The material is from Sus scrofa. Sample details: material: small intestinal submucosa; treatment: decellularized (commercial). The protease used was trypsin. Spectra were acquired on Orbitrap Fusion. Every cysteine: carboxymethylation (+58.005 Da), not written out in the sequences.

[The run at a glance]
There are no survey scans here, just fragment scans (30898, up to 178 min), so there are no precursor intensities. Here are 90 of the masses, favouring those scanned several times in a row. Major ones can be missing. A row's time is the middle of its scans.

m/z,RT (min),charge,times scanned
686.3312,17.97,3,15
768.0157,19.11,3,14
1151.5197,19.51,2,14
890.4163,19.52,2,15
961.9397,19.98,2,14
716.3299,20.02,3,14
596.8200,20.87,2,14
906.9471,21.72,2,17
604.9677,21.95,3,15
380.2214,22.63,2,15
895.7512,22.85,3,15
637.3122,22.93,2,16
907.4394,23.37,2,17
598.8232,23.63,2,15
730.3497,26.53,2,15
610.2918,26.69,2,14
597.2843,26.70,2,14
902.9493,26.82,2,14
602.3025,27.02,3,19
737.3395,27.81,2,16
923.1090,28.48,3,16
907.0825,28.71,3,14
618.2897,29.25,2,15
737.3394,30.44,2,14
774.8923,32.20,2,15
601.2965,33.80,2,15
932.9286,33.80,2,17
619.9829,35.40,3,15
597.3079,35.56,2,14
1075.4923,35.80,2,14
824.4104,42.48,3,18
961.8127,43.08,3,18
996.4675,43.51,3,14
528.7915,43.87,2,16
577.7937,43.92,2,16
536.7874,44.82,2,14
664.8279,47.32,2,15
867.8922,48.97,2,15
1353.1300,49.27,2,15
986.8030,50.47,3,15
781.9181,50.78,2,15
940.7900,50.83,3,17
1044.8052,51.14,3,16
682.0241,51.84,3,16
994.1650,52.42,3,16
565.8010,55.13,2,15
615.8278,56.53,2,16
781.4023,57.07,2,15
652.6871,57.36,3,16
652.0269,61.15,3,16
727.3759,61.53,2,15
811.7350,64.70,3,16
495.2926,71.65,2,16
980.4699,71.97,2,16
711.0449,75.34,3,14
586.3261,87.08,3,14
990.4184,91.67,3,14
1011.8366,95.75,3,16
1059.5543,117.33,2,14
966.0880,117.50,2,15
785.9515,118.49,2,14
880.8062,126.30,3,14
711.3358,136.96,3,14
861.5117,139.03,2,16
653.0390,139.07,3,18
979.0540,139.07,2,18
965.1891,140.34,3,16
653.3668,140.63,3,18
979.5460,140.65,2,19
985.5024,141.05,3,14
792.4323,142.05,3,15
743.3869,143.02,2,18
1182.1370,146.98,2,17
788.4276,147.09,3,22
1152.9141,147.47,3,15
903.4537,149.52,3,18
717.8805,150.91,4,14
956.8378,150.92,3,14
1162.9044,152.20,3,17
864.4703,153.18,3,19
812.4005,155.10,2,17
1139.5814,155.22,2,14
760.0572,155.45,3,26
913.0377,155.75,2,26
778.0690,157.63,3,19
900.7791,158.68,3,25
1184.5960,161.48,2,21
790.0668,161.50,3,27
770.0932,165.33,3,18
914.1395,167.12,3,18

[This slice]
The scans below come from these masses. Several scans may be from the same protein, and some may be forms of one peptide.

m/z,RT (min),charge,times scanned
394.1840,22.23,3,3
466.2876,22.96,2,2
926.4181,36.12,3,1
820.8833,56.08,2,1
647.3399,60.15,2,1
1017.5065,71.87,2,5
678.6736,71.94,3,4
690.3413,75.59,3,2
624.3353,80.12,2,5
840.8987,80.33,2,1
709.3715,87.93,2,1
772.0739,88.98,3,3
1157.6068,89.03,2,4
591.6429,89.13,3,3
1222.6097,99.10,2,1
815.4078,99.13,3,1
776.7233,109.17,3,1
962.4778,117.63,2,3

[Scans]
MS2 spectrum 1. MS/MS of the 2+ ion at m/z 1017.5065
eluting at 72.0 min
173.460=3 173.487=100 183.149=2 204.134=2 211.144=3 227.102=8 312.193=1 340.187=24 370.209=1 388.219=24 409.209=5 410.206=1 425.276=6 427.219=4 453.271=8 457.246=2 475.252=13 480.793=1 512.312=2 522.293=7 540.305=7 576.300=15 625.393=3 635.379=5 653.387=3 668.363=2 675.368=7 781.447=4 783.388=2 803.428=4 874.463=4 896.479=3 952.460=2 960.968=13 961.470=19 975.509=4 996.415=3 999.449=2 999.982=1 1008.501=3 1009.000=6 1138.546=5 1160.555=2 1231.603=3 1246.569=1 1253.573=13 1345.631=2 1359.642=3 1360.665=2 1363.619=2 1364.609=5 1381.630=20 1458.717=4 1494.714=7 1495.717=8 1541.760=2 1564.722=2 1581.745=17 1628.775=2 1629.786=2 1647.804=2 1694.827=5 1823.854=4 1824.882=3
Match: IPEISIQDM[+31.9898]TAQVTSPSGK
Posterior probability: 90%
Source protein: Filamin-A isoform 1 (A0A480K1P6)
Fragment ions: a2 183.149, y2 204.134, b2 211.144, PE internal 227.102, a3 312.193, b3 340.187, y4-H2O 370.209, y4 388.219, a4 425.276, PEIS internal 427.219, b4 453.271, y5-H2O 457.246, y5 475.252, a5 512.312, b5-H2O 522.293, b5 540.305, y6 576.300, a6 625.393, b6-H2O 635.379, b6 653.387, PEISIQ internal 668.363, y7 675.368, b7 781.447, y8 803.428, y9 874.463, b8 896.479, y18-NH3^2 952.460, y18^2 960.968, y18^2 13C 961.470, y10 975.509, precursor-H2O^2 1008.501, precursor-NH3^2 1009.000, y11 1138.546, b10 1160.555, y12 1253.573, b12 1359.642, y13-H2O 1363.619, y13-NH3 1364.609, y13 1381.630, b13 1458.717, y14 1494.714, y14 13C 1495.717, b14-H2O 1541.760, y15-NH3 1564.722, y15 1581.745, b15-H2O 1628.775, b15-H2O 13C 1629.786, y16 1694.827

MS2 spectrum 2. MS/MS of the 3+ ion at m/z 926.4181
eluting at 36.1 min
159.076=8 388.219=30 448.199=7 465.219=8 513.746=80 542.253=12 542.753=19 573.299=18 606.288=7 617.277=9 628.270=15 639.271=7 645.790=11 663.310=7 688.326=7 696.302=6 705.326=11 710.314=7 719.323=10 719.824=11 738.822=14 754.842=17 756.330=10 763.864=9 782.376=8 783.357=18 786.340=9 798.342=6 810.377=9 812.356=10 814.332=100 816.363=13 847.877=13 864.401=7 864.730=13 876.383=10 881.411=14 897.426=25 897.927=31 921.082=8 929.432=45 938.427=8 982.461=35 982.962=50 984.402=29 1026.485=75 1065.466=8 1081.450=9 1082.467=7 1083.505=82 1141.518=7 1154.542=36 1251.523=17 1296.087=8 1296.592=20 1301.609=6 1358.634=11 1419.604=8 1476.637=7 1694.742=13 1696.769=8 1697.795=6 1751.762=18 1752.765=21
Match: CFTCNVNHPATTTKVDLCHELTR
Posterior probability: 25%
Fragment ions: y8-H2O^2 513.746, y6-H2O 798.342, y6 816.363, y8-H2O 1026.485, b21^2 1251.523

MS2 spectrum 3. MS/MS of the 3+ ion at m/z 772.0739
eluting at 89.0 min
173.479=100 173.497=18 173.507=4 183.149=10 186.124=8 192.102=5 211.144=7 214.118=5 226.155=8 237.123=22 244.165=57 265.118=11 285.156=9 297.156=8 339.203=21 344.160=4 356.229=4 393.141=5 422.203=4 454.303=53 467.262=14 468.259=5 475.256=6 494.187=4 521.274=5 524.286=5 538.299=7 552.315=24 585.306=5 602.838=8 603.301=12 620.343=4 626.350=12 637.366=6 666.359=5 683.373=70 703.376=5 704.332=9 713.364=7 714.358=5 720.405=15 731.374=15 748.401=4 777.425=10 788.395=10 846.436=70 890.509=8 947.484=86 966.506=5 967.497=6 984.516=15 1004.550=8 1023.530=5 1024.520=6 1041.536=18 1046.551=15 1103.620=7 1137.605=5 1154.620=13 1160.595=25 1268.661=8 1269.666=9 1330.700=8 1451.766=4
Match: YTPLQQGPVGINVTYGGDPIPK
Posterior probability: 99%
Source protein: Filamin-A isoform 1 (A0A480K1P6)
Fragment ions: PL-CO internal 183.149, NV-CO internal 186.124, PL internal 211.144, NV internal 214.118, y2-H2O 226.155, a2 237.123, y2 244.165, b2 265.118, GIN internal 285.156, PLQ internal 339.203, b3-H2O 344.160, YGGD internal 393.141, y4 454.303, PLQQ internal 467.262, b4 475.256, PLQQG internal 524.286, b5-H2O 585.306, y6 626.350, y7 683.373, a6 703.376, b6-H2O 713.364, b6 731.374, b7 788.395, y8 846.436, y9 947.484, b9-H2O 966.506, b9-NH3 967.497, b9 984.516, b10-H2O 1023.530, b10 1041.536, y10 1046.551, b11-NH3 1137.605, b11 1154.620, y11 1160.595, b12 1268.661, b12 13C 1269.666, y13 1330.700, b14-NH3 1451.766

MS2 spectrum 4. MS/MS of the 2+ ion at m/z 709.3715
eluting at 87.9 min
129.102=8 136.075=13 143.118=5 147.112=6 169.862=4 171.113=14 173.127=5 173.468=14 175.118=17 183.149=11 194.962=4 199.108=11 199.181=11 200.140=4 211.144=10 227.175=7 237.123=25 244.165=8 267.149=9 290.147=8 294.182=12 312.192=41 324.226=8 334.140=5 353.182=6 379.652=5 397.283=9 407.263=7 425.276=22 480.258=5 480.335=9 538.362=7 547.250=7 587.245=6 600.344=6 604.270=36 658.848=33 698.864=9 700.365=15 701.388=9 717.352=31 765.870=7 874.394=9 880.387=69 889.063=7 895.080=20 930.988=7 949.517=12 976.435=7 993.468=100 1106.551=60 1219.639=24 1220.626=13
Match: TPLLLM[+31.9898]LGQEDR
Posterior probability: 90%
Source protein: Acylamino-acid-releasing enzyme (APEH, P19205)
Fragment ions: a2 171.113, y1 175.118, PL-CO internal 183.149, b2 199.108, LL-CO internal 199.181, PL internal 211.144, LL internal 227.175, y2 290.147, b3-H2O 294.182, b3 312.192, PLL internal 324.226, a4 397.283, b4-H2O 407.263, b4 425.276, b5 538.362, y4 547.250, y5-NH3 587.245, PLLLM[+31.9898] internal 600.344, y5 604.270, y11^2 658.848, precursor-H2O^2 700.365, b6 701.388, y6 717.352, y7 880.387, y8-NH3 976.435, y8 993.468, y9 1106.551, y10 1219.639

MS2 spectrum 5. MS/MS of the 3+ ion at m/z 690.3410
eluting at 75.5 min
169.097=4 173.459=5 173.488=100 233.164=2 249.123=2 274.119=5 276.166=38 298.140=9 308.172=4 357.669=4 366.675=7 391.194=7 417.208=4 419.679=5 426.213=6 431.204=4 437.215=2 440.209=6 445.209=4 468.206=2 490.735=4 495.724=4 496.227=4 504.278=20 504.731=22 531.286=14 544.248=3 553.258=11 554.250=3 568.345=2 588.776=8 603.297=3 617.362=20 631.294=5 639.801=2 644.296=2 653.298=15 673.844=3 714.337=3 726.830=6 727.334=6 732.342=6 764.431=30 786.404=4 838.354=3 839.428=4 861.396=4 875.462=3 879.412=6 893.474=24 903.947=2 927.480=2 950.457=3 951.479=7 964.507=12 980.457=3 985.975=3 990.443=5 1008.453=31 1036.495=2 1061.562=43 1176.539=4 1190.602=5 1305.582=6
Match: GLHEGHTFEPAEFIIDTR
Posterior probability: 99%
Source protein: Filamin-A isoform 1 (A0A480K1P6)
Fragment ions: PA internal 169.097, TF internal 249.123, y2 276.166, EPA internal 298.140, b3 308.172, b7-H2O^2 357.669, b7^2 366.675, y3 391.194, b8-H2O^2 431.204, b4 437.215, b8^2 440.209, FEPA internal 445.209, b9-H2O^2 495.724, b9-H2O^2 13C 496.227, y4 504.278, b9^2 504.731, y9^2 531.286, b10-H2O^2 544.248, b10^2 553.258, b11^2 588.776, a6 603.297, y5 617.362, b6 631.294, b12-H2O^2 644.296, b12^2 653.298, b7-H2O 714.337, b13^2 726.830, b13^2 13C 727.334, b7 732.342, y6 764.431, b8-H2O 861.396, y7-H2O 875.462, b8 879.412, y7 893.474, y8 964.507, a9 980.457, b9-H2O 990.443, b9 1008.453, y9 1061.562, b11 1176.539, y10 1190.602, b12 1305.582

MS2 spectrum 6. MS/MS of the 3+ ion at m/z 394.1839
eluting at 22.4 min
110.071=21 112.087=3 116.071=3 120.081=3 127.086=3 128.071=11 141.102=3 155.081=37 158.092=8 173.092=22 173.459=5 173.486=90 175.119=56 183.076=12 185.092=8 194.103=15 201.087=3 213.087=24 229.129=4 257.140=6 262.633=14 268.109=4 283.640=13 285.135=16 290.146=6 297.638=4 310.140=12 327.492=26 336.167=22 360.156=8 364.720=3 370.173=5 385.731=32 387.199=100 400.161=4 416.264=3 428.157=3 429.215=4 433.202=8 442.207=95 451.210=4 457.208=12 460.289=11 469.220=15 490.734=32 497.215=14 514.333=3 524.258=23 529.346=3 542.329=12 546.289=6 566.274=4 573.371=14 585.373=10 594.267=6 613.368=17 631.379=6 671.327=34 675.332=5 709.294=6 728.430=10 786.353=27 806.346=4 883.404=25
Match: EAPPDFHPDR
Posterior probability: 99%
Source protein: Filamin-A isoform 1 (A0A480K1P6)
Fragment ions: Imm-H 110.071, Imm-R-NH3 112.087, Imm-F 120.081, y1-NH3 158.092, a2 173.092, y1 175.119, b2-H2O 183.076, PD-CO internal 185.092, y3^2 194.103, b2 201.087, PD internal 213.087, FH-CO internal 257.140, y4^2 262.633, FH internal 285.135, y2 290.146, PPD internal 310.140, y8^3 327.492, y5^2 336.167, PDF internal 360.156, y3-NH3 370.173, y3 387.199, DFH internal 400.161, y7-H2O^2 433.202, y7^2 442.207, PPDF internal 457.208, y8^2 490.734, PDFH internal 497.215, y4 524.258, PPDFH internal 594.267, y5 671.327, PDFHPD internal 709.294, y6 786.353, y7 883.404

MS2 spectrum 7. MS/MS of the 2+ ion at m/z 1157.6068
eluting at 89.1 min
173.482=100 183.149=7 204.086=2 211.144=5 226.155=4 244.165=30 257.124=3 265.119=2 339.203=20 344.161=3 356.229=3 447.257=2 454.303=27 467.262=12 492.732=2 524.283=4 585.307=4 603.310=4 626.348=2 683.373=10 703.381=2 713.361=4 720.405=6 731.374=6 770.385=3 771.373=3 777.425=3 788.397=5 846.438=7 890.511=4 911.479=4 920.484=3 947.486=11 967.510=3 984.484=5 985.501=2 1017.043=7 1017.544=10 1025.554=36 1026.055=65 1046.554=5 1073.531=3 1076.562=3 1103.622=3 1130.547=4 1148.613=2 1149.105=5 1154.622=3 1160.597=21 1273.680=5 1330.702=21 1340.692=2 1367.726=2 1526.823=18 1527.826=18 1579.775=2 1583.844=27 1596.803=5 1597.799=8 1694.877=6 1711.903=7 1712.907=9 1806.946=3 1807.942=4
Same neutral mass as scan 3, in a different charge state and at about the same time. Shared peaks include scan 3's y4, y6, y7, y8, y9, y10, y11 and y13.
Match: YTPLQQGPVGINVTYGGDPIPK
Posterior probability: 99%
Source protein: Filamin-A isoform 1 (A0A480K1P6)
Fragment ions: PL-CO internal 183.149, PL internal 211.144, y2-H2O 226.155, y2 244.165, QQ internal 257.124, b2 265.119, PLQ internal 339.203, b3-H2O 344.161, y4 454.303, PLQQ internal 467.262, PLQQG internal 524.283, b5-H2O 585.307, b5 603.310, y6 626.348, y7 683.373, a6 703.381, b6-H2O 713.361, b6 731.374, b7-H2O 770.385, b7-NH3 771.373, b7 788.397, y8 846.438, y18-H2O^2 911.479, y18^2 920.484, y9 947.486, y20-NH3^2 1017.043, y20-NH3^2 13C 1017.544, y20^2 1025.554, y20^2 13C 1026.055, y10 1046.554, precursor-H2O^2 1148.613, precursor-NH3^2 1149.105, b11 1154.622, y11 1160.597, y12 1273.680, y13 1330.702, b13 1367.726, y15 1526.823, y15 13C 1527.826, y16 1583.844, y17-NH3 1694.877, y17 1711.903, y17 13C 1712.907

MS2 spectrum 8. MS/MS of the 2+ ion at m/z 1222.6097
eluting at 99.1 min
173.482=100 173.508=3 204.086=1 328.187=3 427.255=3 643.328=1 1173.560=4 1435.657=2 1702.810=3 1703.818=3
Match: EVVVVDTPGIFDPEVQEEDTVK
Posterior probability: 60%
Source protein: GTPase, IMAP family member 4 (GIMAP4, A0A8D0I2N2), if the peptide is right
Fragment ions: b3 328.187, b4 427.255, y10 1173.560, y12 1435.657, y15 1702.810, y15 13C 1703.818

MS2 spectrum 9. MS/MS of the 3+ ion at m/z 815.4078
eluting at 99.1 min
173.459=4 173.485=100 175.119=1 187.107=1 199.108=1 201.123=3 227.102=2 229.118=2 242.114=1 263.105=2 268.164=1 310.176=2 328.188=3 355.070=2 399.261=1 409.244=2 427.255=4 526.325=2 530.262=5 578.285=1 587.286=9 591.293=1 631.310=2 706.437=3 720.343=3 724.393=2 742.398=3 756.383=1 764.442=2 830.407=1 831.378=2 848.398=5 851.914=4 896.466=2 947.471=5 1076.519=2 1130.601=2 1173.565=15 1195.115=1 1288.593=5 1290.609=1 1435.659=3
Match: EVVVVDTPGIFDPEVQEEDTVK
Posterior probability: 99%
Source protein: GTPase, IMAP family member 4 (GIMAP4, A0A8D0I2N2)
Fragment ions: a2 201.123, b2 229.118, PGI internal 268.164, b3-H2O 310.176, b3 328.188, a4 399.261, b4-H2O 409.244, b4 427.255, b5 526.325, PGIFD internal 530.262, y10-H2O^2 578.285, y10^2 587.286, y5 591.293, y6 720.343, b7-H2O 724.393, b7 742.398, y7-NH3 831.378, y7 848.398, y15^2 851.914, b9 896.466, y8 947.471, y9 1076.519, y10 1173.565, y11 1288.593, y12 1435.659

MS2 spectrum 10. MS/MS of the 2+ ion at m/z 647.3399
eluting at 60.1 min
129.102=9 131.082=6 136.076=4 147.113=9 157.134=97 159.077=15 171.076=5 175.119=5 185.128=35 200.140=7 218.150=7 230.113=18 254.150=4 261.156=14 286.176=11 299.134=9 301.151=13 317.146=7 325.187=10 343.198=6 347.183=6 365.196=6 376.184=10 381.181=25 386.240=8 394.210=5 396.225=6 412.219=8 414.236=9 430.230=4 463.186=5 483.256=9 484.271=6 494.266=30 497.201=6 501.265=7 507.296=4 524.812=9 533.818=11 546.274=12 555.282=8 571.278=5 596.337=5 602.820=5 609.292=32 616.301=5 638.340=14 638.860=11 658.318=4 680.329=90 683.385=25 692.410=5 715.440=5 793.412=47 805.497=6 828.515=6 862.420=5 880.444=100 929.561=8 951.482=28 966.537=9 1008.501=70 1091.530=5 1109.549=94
Match: AITGASLADIM[+31.9898]AK
Posterior probability: 90%
Source protein: Large ribosomal subunit protein eL24 (RPL24, A0A8D1V0U5)
Fragment ions: y1-H2O 129.102, TG-CO internal 131.082, y1 147.113, a2 157.134, TG internal 159.077, b2 185.128, y2-H2O 200.140, y2 218.150, TGA internal 230.113, b3 286.176, TGAS internal 317.146, b4-H2O 325.187, b4 343.198, y3 381.181, a5 386.240, b5-H2O 396.225, b5 414.236, ADIM[+31.9898] internal 463.186, b6-H2O 483.256, y4 494.266, b6 501.265, y11-H2O^2 546.274, y11^2 555.282, b7-H2O 596.337, y12-H2O^2 602.820, y5 609.292, precursor-H2O^2 638.340, y6 680.329, y7 793.412, y8 880.444, y9 951.482, y10 1008.501, y11 1109.549

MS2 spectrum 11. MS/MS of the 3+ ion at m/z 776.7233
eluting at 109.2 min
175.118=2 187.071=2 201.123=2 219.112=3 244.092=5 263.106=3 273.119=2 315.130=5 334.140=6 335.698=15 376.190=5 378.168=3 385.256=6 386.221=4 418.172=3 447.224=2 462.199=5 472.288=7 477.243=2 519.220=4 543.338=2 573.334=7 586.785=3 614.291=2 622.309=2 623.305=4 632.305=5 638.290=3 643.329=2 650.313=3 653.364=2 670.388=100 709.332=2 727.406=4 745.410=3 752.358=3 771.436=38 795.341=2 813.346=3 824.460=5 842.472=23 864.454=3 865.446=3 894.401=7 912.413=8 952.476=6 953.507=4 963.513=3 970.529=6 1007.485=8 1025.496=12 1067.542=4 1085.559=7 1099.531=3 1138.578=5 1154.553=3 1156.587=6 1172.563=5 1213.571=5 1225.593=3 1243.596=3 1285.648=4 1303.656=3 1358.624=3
Match: GAGSYTIM[+31.9898]VLFADQATPTSPIR
Posterior probability: 90%
Source protein: Filamin-A isoform 1 (A0A480K1P6)
Fragment ions: y1 175.118, AD internal 187.071, FA internal 219.112, DQ internal 244.092, M[+31.9898]V internal 263.106, b4 273.119, ADQ internal 315.130, FAD internal 334.140, y6^2 335.698, IM[+31.9898]V internal 376.190, TIM[+31.9898] internal 378.168, y3 385.256, y7^2 386.221, b5-H2O 418.172, LFAD internal 447.224, FADQ internal 462.199, y4 472.288, b6-H2O 519.220, y5 573.334, b7-H2O 632.305, y12-H2O^2 643.329, b7 650.313, y6-NH3 653.364, y6 670.388, y7 771.436, b8-H2O 795.341, b8 813.346, y8-H2O 824.460, y8 842.472, b9-H2O 894.401, b9 912.413, y9-NH3 953.507, y9 970.529, b10-H2O 1007.485, b10 1025.496, y10-H2O 1067.542, y10 1085.559, y11-H2O 1138.578, b11-H2O 1154.553, y11 1156.587, b11 1172.563, b12-H2O 1225.593, b12 1243.596, y12-H2O 1285.648, y12 1303.656, b13 1358.624

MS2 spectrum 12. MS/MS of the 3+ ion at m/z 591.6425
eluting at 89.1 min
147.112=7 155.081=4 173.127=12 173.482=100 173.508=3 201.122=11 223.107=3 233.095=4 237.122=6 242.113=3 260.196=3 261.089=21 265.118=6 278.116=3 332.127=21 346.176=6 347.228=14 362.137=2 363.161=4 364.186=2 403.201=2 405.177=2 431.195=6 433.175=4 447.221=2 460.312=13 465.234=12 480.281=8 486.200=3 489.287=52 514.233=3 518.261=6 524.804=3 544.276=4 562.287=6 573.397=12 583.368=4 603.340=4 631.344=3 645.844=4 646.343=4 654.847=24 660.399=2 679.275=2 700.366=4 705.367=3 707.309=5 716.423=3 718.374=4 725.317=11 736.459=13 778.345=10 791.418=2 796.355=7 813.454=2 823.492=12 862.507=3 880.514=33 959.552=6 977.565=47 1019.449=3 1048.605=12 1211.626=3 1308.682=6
Match: VTYTPM[+31.9898]APGSYLISIK
Posterior probability: 90%
Source protein: Filamin-A isoform 1 (A0A480K1P6)
Fragment ions: y1 147.112, PG internal 155.081, a2 173.127, b2 201.122, PM[+31.9898]-CO internal 233.095, TY-CO internal 237.122, PGS internal 242.113, y2 260.196, PM[+31.9898] internal 261.089, TY internal 265.118, PM[+31.9898]A internal 332.127, b3-H2O 346.176, y3 347.228, TPM[+31.9898] internal 362.137, b3 364.186, PGSY internal 405.177, TPM[+31.9898]A internal 433.175, b4-H2O 447.221, y4 460.312, b4 465.234, y9-H2O^2 480.281, PM[+31.9898]APG internal 486.200, y9^2 489.287, PGSYL internal 518.261, y10^2 524.804, b5-H2O 544.276, b5 562.287, y5 573.397, PGSYLI internal 631.344, y12-H2O^2 645.844, y12-H2O^2 13C 646.343, y12^2 654.847, y13^2 705.367, b6-H2O 707.309, b6 725.317, y6 736.459, b7-H2O 778.345, b7 796.355, y7 823.492, y8-H2O 862.507, y8 880.514, y9-H2O 959.552, y9 977.565, b10-H2O 1019.449, y10 1048.605, y11 1211.626, y12 1308.682

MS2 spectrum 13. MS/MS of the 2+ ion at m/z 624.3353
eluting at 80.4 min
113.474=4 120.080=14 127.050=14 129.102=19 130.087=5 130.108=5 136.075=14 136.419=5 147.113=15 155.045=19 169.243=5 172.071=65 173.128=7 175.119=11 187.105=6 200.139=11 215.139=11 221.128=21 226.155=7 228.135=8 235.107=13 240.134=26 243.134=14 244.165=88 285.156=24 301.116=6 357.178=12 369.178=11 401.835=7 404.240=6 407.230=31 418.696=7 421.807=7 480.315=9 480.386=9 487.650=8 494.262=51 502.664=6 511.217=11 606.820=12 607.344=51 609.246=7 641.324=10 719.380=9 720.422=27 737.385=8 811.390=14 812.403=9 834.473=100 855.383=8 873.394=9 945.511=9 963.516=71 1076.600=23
Match: GNLENLLSYPK
Posterior probability: 99%
Source protein: Serpin domain-containing protein (A0A8D1YTQ7)
Fragment ions: y1-H2O 129.102, y1-NH3 130.087, Imm-Y 136.075, y1 147.113, b2-NH3 155.045, b2 172.071, NL-CO internal 200.139, LE-CO internal 215.139, y2-H2O 226.155, NL internal 228.135, LE internal 243.134, y2 244.165, b3 285.156, NLE internal 357.178, y3 407.230, y4 494.262, b5-NH3 511.217, y5 607.344, b6 641.324, y6 720.422, b7-NH3 737.385, y7 834.473, y8-H2O 945.511, y8 963.516, y9 1076.600

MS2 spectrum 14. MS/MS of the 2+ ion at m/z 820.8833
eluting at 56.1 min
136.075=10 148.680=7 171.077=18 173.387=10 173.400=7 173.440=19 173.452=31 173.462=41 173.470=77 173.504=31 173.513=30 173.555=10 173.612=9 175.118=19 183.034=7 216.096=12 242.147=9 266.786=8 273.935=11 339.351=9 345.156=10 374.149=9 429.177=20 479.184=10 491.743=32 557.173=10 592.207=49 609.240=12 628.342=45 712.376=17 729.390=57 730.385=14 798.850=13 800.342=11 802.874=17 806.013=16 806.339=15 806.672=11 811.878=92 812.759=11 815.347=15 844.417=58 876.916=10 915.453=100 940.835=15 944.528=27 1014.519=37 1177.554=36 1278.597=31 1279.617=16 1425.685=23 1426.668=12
Match: QSFTM[+31.9898]VADTPENLR
Posterior probability: 90%
Source protein: LIM and SH3 domain protein 1 (LASP1, A0A8D0Z2X0)
Fragment ions: y1 175.118, b2 216.096, b3-H2O 345.156, b5-H2O 609.240, y5 628.342, y6 729.390, precursor-H2O^2 811.878, y7 844.417, y8 915.453, y9 1014.519, y10 1177.554, y11 1278.597

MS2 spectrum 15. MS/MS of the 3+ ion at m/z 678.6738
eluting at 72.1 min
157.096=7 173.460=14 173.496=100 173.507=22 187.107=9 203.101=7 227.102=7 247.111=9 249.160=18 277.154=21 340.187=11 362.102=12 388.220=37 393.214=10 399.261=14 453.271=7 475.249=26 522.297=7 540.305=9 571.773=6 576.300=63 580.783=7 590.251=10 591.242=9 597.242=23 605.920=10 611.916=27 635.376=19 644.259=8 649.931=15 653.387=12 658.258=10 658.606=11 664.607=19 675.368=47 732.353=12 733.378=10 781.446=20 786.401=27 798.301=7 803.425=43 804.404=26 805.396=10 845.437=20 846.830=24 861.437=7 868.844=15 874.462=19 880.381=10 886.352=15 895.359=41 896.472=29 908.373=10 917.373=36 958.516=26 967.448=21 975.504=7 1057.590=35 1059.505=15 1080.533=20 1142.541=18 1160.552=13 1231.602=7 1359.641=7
Same neutral mass as scan 1, at another charge and at about the same time. The peaks in common include that scan's b12, y4, y5, y6, y7, y8, y9 and y10.
Match: IPEISIQDM[+31.9898]TAQVTSPSGK
Posterior probability: 90%
Source protein: Filamin-A isoform 1 (A0A480K1P6)
Fragment ions: y2-NH3 187.107, b3 340.187, y4 388.220, y8-H2O^2 393.214, b4 453.271, y5 475.249, b5-H2O 522.297, b5 540.305, y6 576.300, b6-H2O 635.376, b6 653.387, y7 675.368, b7 781.446, y8-NH3 786.401, y8 803.425, y9 874.462, b8 896.472, y10 975.504, b9 1059.505, b10-H2O 1142.541, b10 1160.552, b12 1359.641

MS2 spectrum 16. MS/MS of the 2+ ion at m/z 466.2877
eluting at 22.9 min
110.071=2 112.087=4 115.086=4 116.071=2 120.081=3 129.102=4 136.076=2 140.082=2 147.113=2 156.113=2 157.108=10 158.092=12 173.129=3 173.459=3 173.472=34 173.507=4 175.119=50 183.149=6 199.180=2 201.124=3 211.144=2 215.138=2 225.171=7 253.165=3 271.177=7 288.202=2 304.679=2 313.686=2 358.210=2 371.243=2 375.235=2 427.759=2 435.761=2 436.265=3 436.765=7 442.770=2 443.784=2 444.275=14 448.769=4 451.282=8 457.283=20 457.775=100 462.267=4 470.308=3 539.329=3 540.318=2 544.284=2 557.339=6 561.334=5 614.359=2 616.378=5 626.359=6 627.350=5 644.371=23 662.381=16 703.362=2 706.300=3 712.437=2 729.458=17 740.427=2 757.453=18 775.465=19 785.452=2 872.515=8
Match: RLTVSSLR
Posterior probability: 99%
Source protein: a variant or close relative of Filamin-A isoform 1 (A0A480K1P6)
Fragment ions: Imm-R-NH3 112.087, y1-H2O 157.108, y1-NH3 158.092, TV-CO internal 173.129, y1 175.119, TV internal 201.124, LT internal 215.138, b2-NH3 253.165, y2-NH3 271.177, y2 288.202, b6-H2O^2 313.686, y3-NH3 358.210, b3 371.243, y3 375.235, precursor-H2O^2 457.283, precursor-NH3^2 457.775, y4 462.267, b4 470.308, b5-H2O 539.329, b5-NH3 540.318, b5 557.339, y5 561.334, a6 616.378, b6-H2O 626.359, b6-NH3 627.350, b6 644.371, y6 662.381, a7 729.458, b7-NH3 740.427, b7 757.453, y7 775.465

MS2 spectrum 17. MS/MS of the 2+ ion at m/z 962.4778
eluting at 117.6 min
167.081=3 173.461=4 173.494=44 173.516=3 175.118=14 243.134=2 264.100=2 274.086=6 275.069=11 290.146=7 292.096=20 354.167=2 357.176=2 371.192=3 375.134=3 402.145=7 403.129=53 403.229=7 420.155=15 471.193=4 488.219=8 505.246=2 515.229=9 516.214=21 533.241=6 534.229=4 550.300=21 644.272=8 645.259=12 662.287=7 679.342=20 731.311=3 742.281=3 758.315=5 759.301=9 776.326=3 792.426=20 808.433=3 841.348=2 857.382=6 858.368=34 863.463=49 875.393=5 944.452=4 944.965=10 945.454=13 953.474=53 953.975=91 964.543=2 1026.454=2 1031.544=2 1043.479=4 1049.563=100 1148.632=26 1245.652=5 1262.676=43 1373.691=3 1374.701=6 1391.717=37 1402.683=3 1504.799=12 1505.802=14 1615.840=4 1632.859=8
Match: QM[+31.9898]QLENVSVALEFLDR
Posterior probability: 90%
Source protein: Filamin-A isoform 1 (A0A480K1P6)
Fragment ions: y1 175.118, LE internal 243.134, a2 264.100, b2-H2O 274.086, b2-NH3 275.069, y2 290.146, b2 292.096, LEN internal 357.176, QLE internal 371.192, b3-H2O 402.145, b3-NH3 403.129, y3 403.229, b3 420.155, a4 505.246, b4-H2O 515.229, b4-NH3 516.214, b4 533.241, y4 550.300, b5-H2O 644.272, b5-NH3 645.259, b5 662.287, y5 679.342, b6-H2O 758.315, b6-NH3 759.301, b6 776.326, y6 792.426, b7-H2O 857.382, b7-NH3 858.368, y7 863.463, b7 875.393, precursor-H2O^2 953.474, precursor-H2O^2 13C 953.975, y9-H2O 1031.544, b9-H2O 1043.479, y9 1049.563, y10 1148.632, y11-NH3 1245.652, y11 1262.676, y12-NH3 1374.701, y12 1391.717, y13 1504.799, y13 13C 1505.802, y14-NH3 1615.840, y14 1632.859

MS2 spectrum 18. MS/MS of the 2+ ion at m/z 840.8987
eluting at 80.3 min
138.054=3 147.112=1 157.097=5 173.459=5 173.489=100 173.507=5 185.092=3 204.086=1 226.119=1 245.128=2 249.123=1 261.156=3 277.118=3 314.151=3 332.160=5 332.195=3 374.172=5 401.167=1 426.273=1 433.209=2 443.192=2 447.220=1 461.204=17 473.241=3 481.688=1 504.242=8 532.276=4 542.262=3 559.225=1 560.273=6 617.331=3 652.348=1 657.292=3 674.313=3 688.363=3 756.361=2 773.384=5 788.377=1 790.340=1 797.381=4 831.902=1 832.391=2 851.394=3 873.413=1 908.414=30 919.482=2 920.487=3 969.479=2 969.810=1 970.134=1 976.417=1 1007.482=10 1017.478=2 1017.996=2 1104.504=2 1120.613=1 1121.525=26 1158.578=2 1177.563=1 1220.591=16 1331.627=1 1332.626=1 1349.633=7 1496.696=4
Match: SPFEVKVGTECGNQK
Posterior probability: 98%
Source protein: Filamin-A isoform 1 (A0A480K1P6)
Fragment ions: y1 147.112, a2 157.097, b2 185.092, b3-H2O 314.151, b3 332.160, PFE internal 374.172, a4 433.209, b4-H2O 443.192, b4 461.204, PFEV internal 473.241, a5 532.276, b5-H2O 542.262, b5 560.273, b6 688.363, y14-H2O^2 788.377, y14^2 797.381, precursor-NH3^2 832.391, y10-NH3 1104.504, y10 1121.525, y11 1220.591, y12-H2O 1331.627, y12-H2O 13C 1332.626, y12 1349.633, y13 1496.696

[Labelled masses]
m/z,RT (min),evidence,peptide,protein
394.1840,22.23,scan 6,EAPPDFHPDR,Filamin-A isoform 1 (A0A480K1P6)
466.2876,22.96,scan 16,RLTVSSLR,a variant or close relative of Filamin-A isoform 1 (A0A480K1P6)
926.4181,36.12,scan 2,CFTCNVNHPATTTKVDLCHELTR (only a guess),-
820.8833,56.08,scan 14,QSFTM[+31.9898]VADTPENLR,LASP1
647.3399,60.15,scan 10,AITGASLADIM[+31.9898]AK,RPL24
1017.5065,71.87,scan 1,IPEISIQDM[+31.9898]TAQVTSPSGK,Filamin-A isoform 1 (A0A480K1P6)
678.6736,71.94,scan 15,IPEISIQDM[+31.9898]TAQVTSPSGK,Filamin-A isoform 1 (A0A480K1P6)
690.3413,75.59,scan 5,GLHEGHTFEPAEFIIDTR,Filamin-A isoform 1 (A0A480K1P6)
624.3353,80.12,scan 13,GNLENLLSYPK,Serpin domain-containing protein (A0A8D1YTQ7)
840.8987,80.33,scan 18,SPFEVKVGTECGNQK,Filamin-A isoform 1 (A0A480K1P6)
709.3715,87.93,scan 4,TPLLLM[+31.9898]LGQEDR,APEH
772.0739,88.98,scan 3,YTPLQQGPVGINVTYGGDPIPK,Filamin-A isoform 1 (A0A480K1P6)
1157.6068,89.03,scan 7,YTPLQQGPVGINVTYGGDPIPK,Filamin-A isoform 1 (A0A480K1P6)
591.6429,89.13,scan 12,VTYTPM[+31.9898]APGSYLISIK,Filamin-A isoform 1 (A0A480K1P6)
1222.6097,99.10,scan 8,EVVVVDTPGIFDPEVQEEDTVK (uncertain),"GIMAP4, if the peptide is right"
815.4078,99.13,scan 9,EVVVVDTPGIFDPEVQEEDTVK,GIMAP4
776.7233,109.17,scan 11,GAGSYTIM[+31.9898]VLFADQATPTSPIR,Filamin-A isoform 1 (A0A480K1P6)
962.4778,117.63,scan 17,QM[+31.9898]QLENVSVALEFLDR,Filamin-A isoform 1 (A0A480K1P6)

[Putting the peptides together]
- Scans 1, 3, 5, 6, 7, 11, 12, 15, 16, 17 and 18: 9 peptides of Filamin-A isoform 1 (A0A480K1P6) or of its close relatives.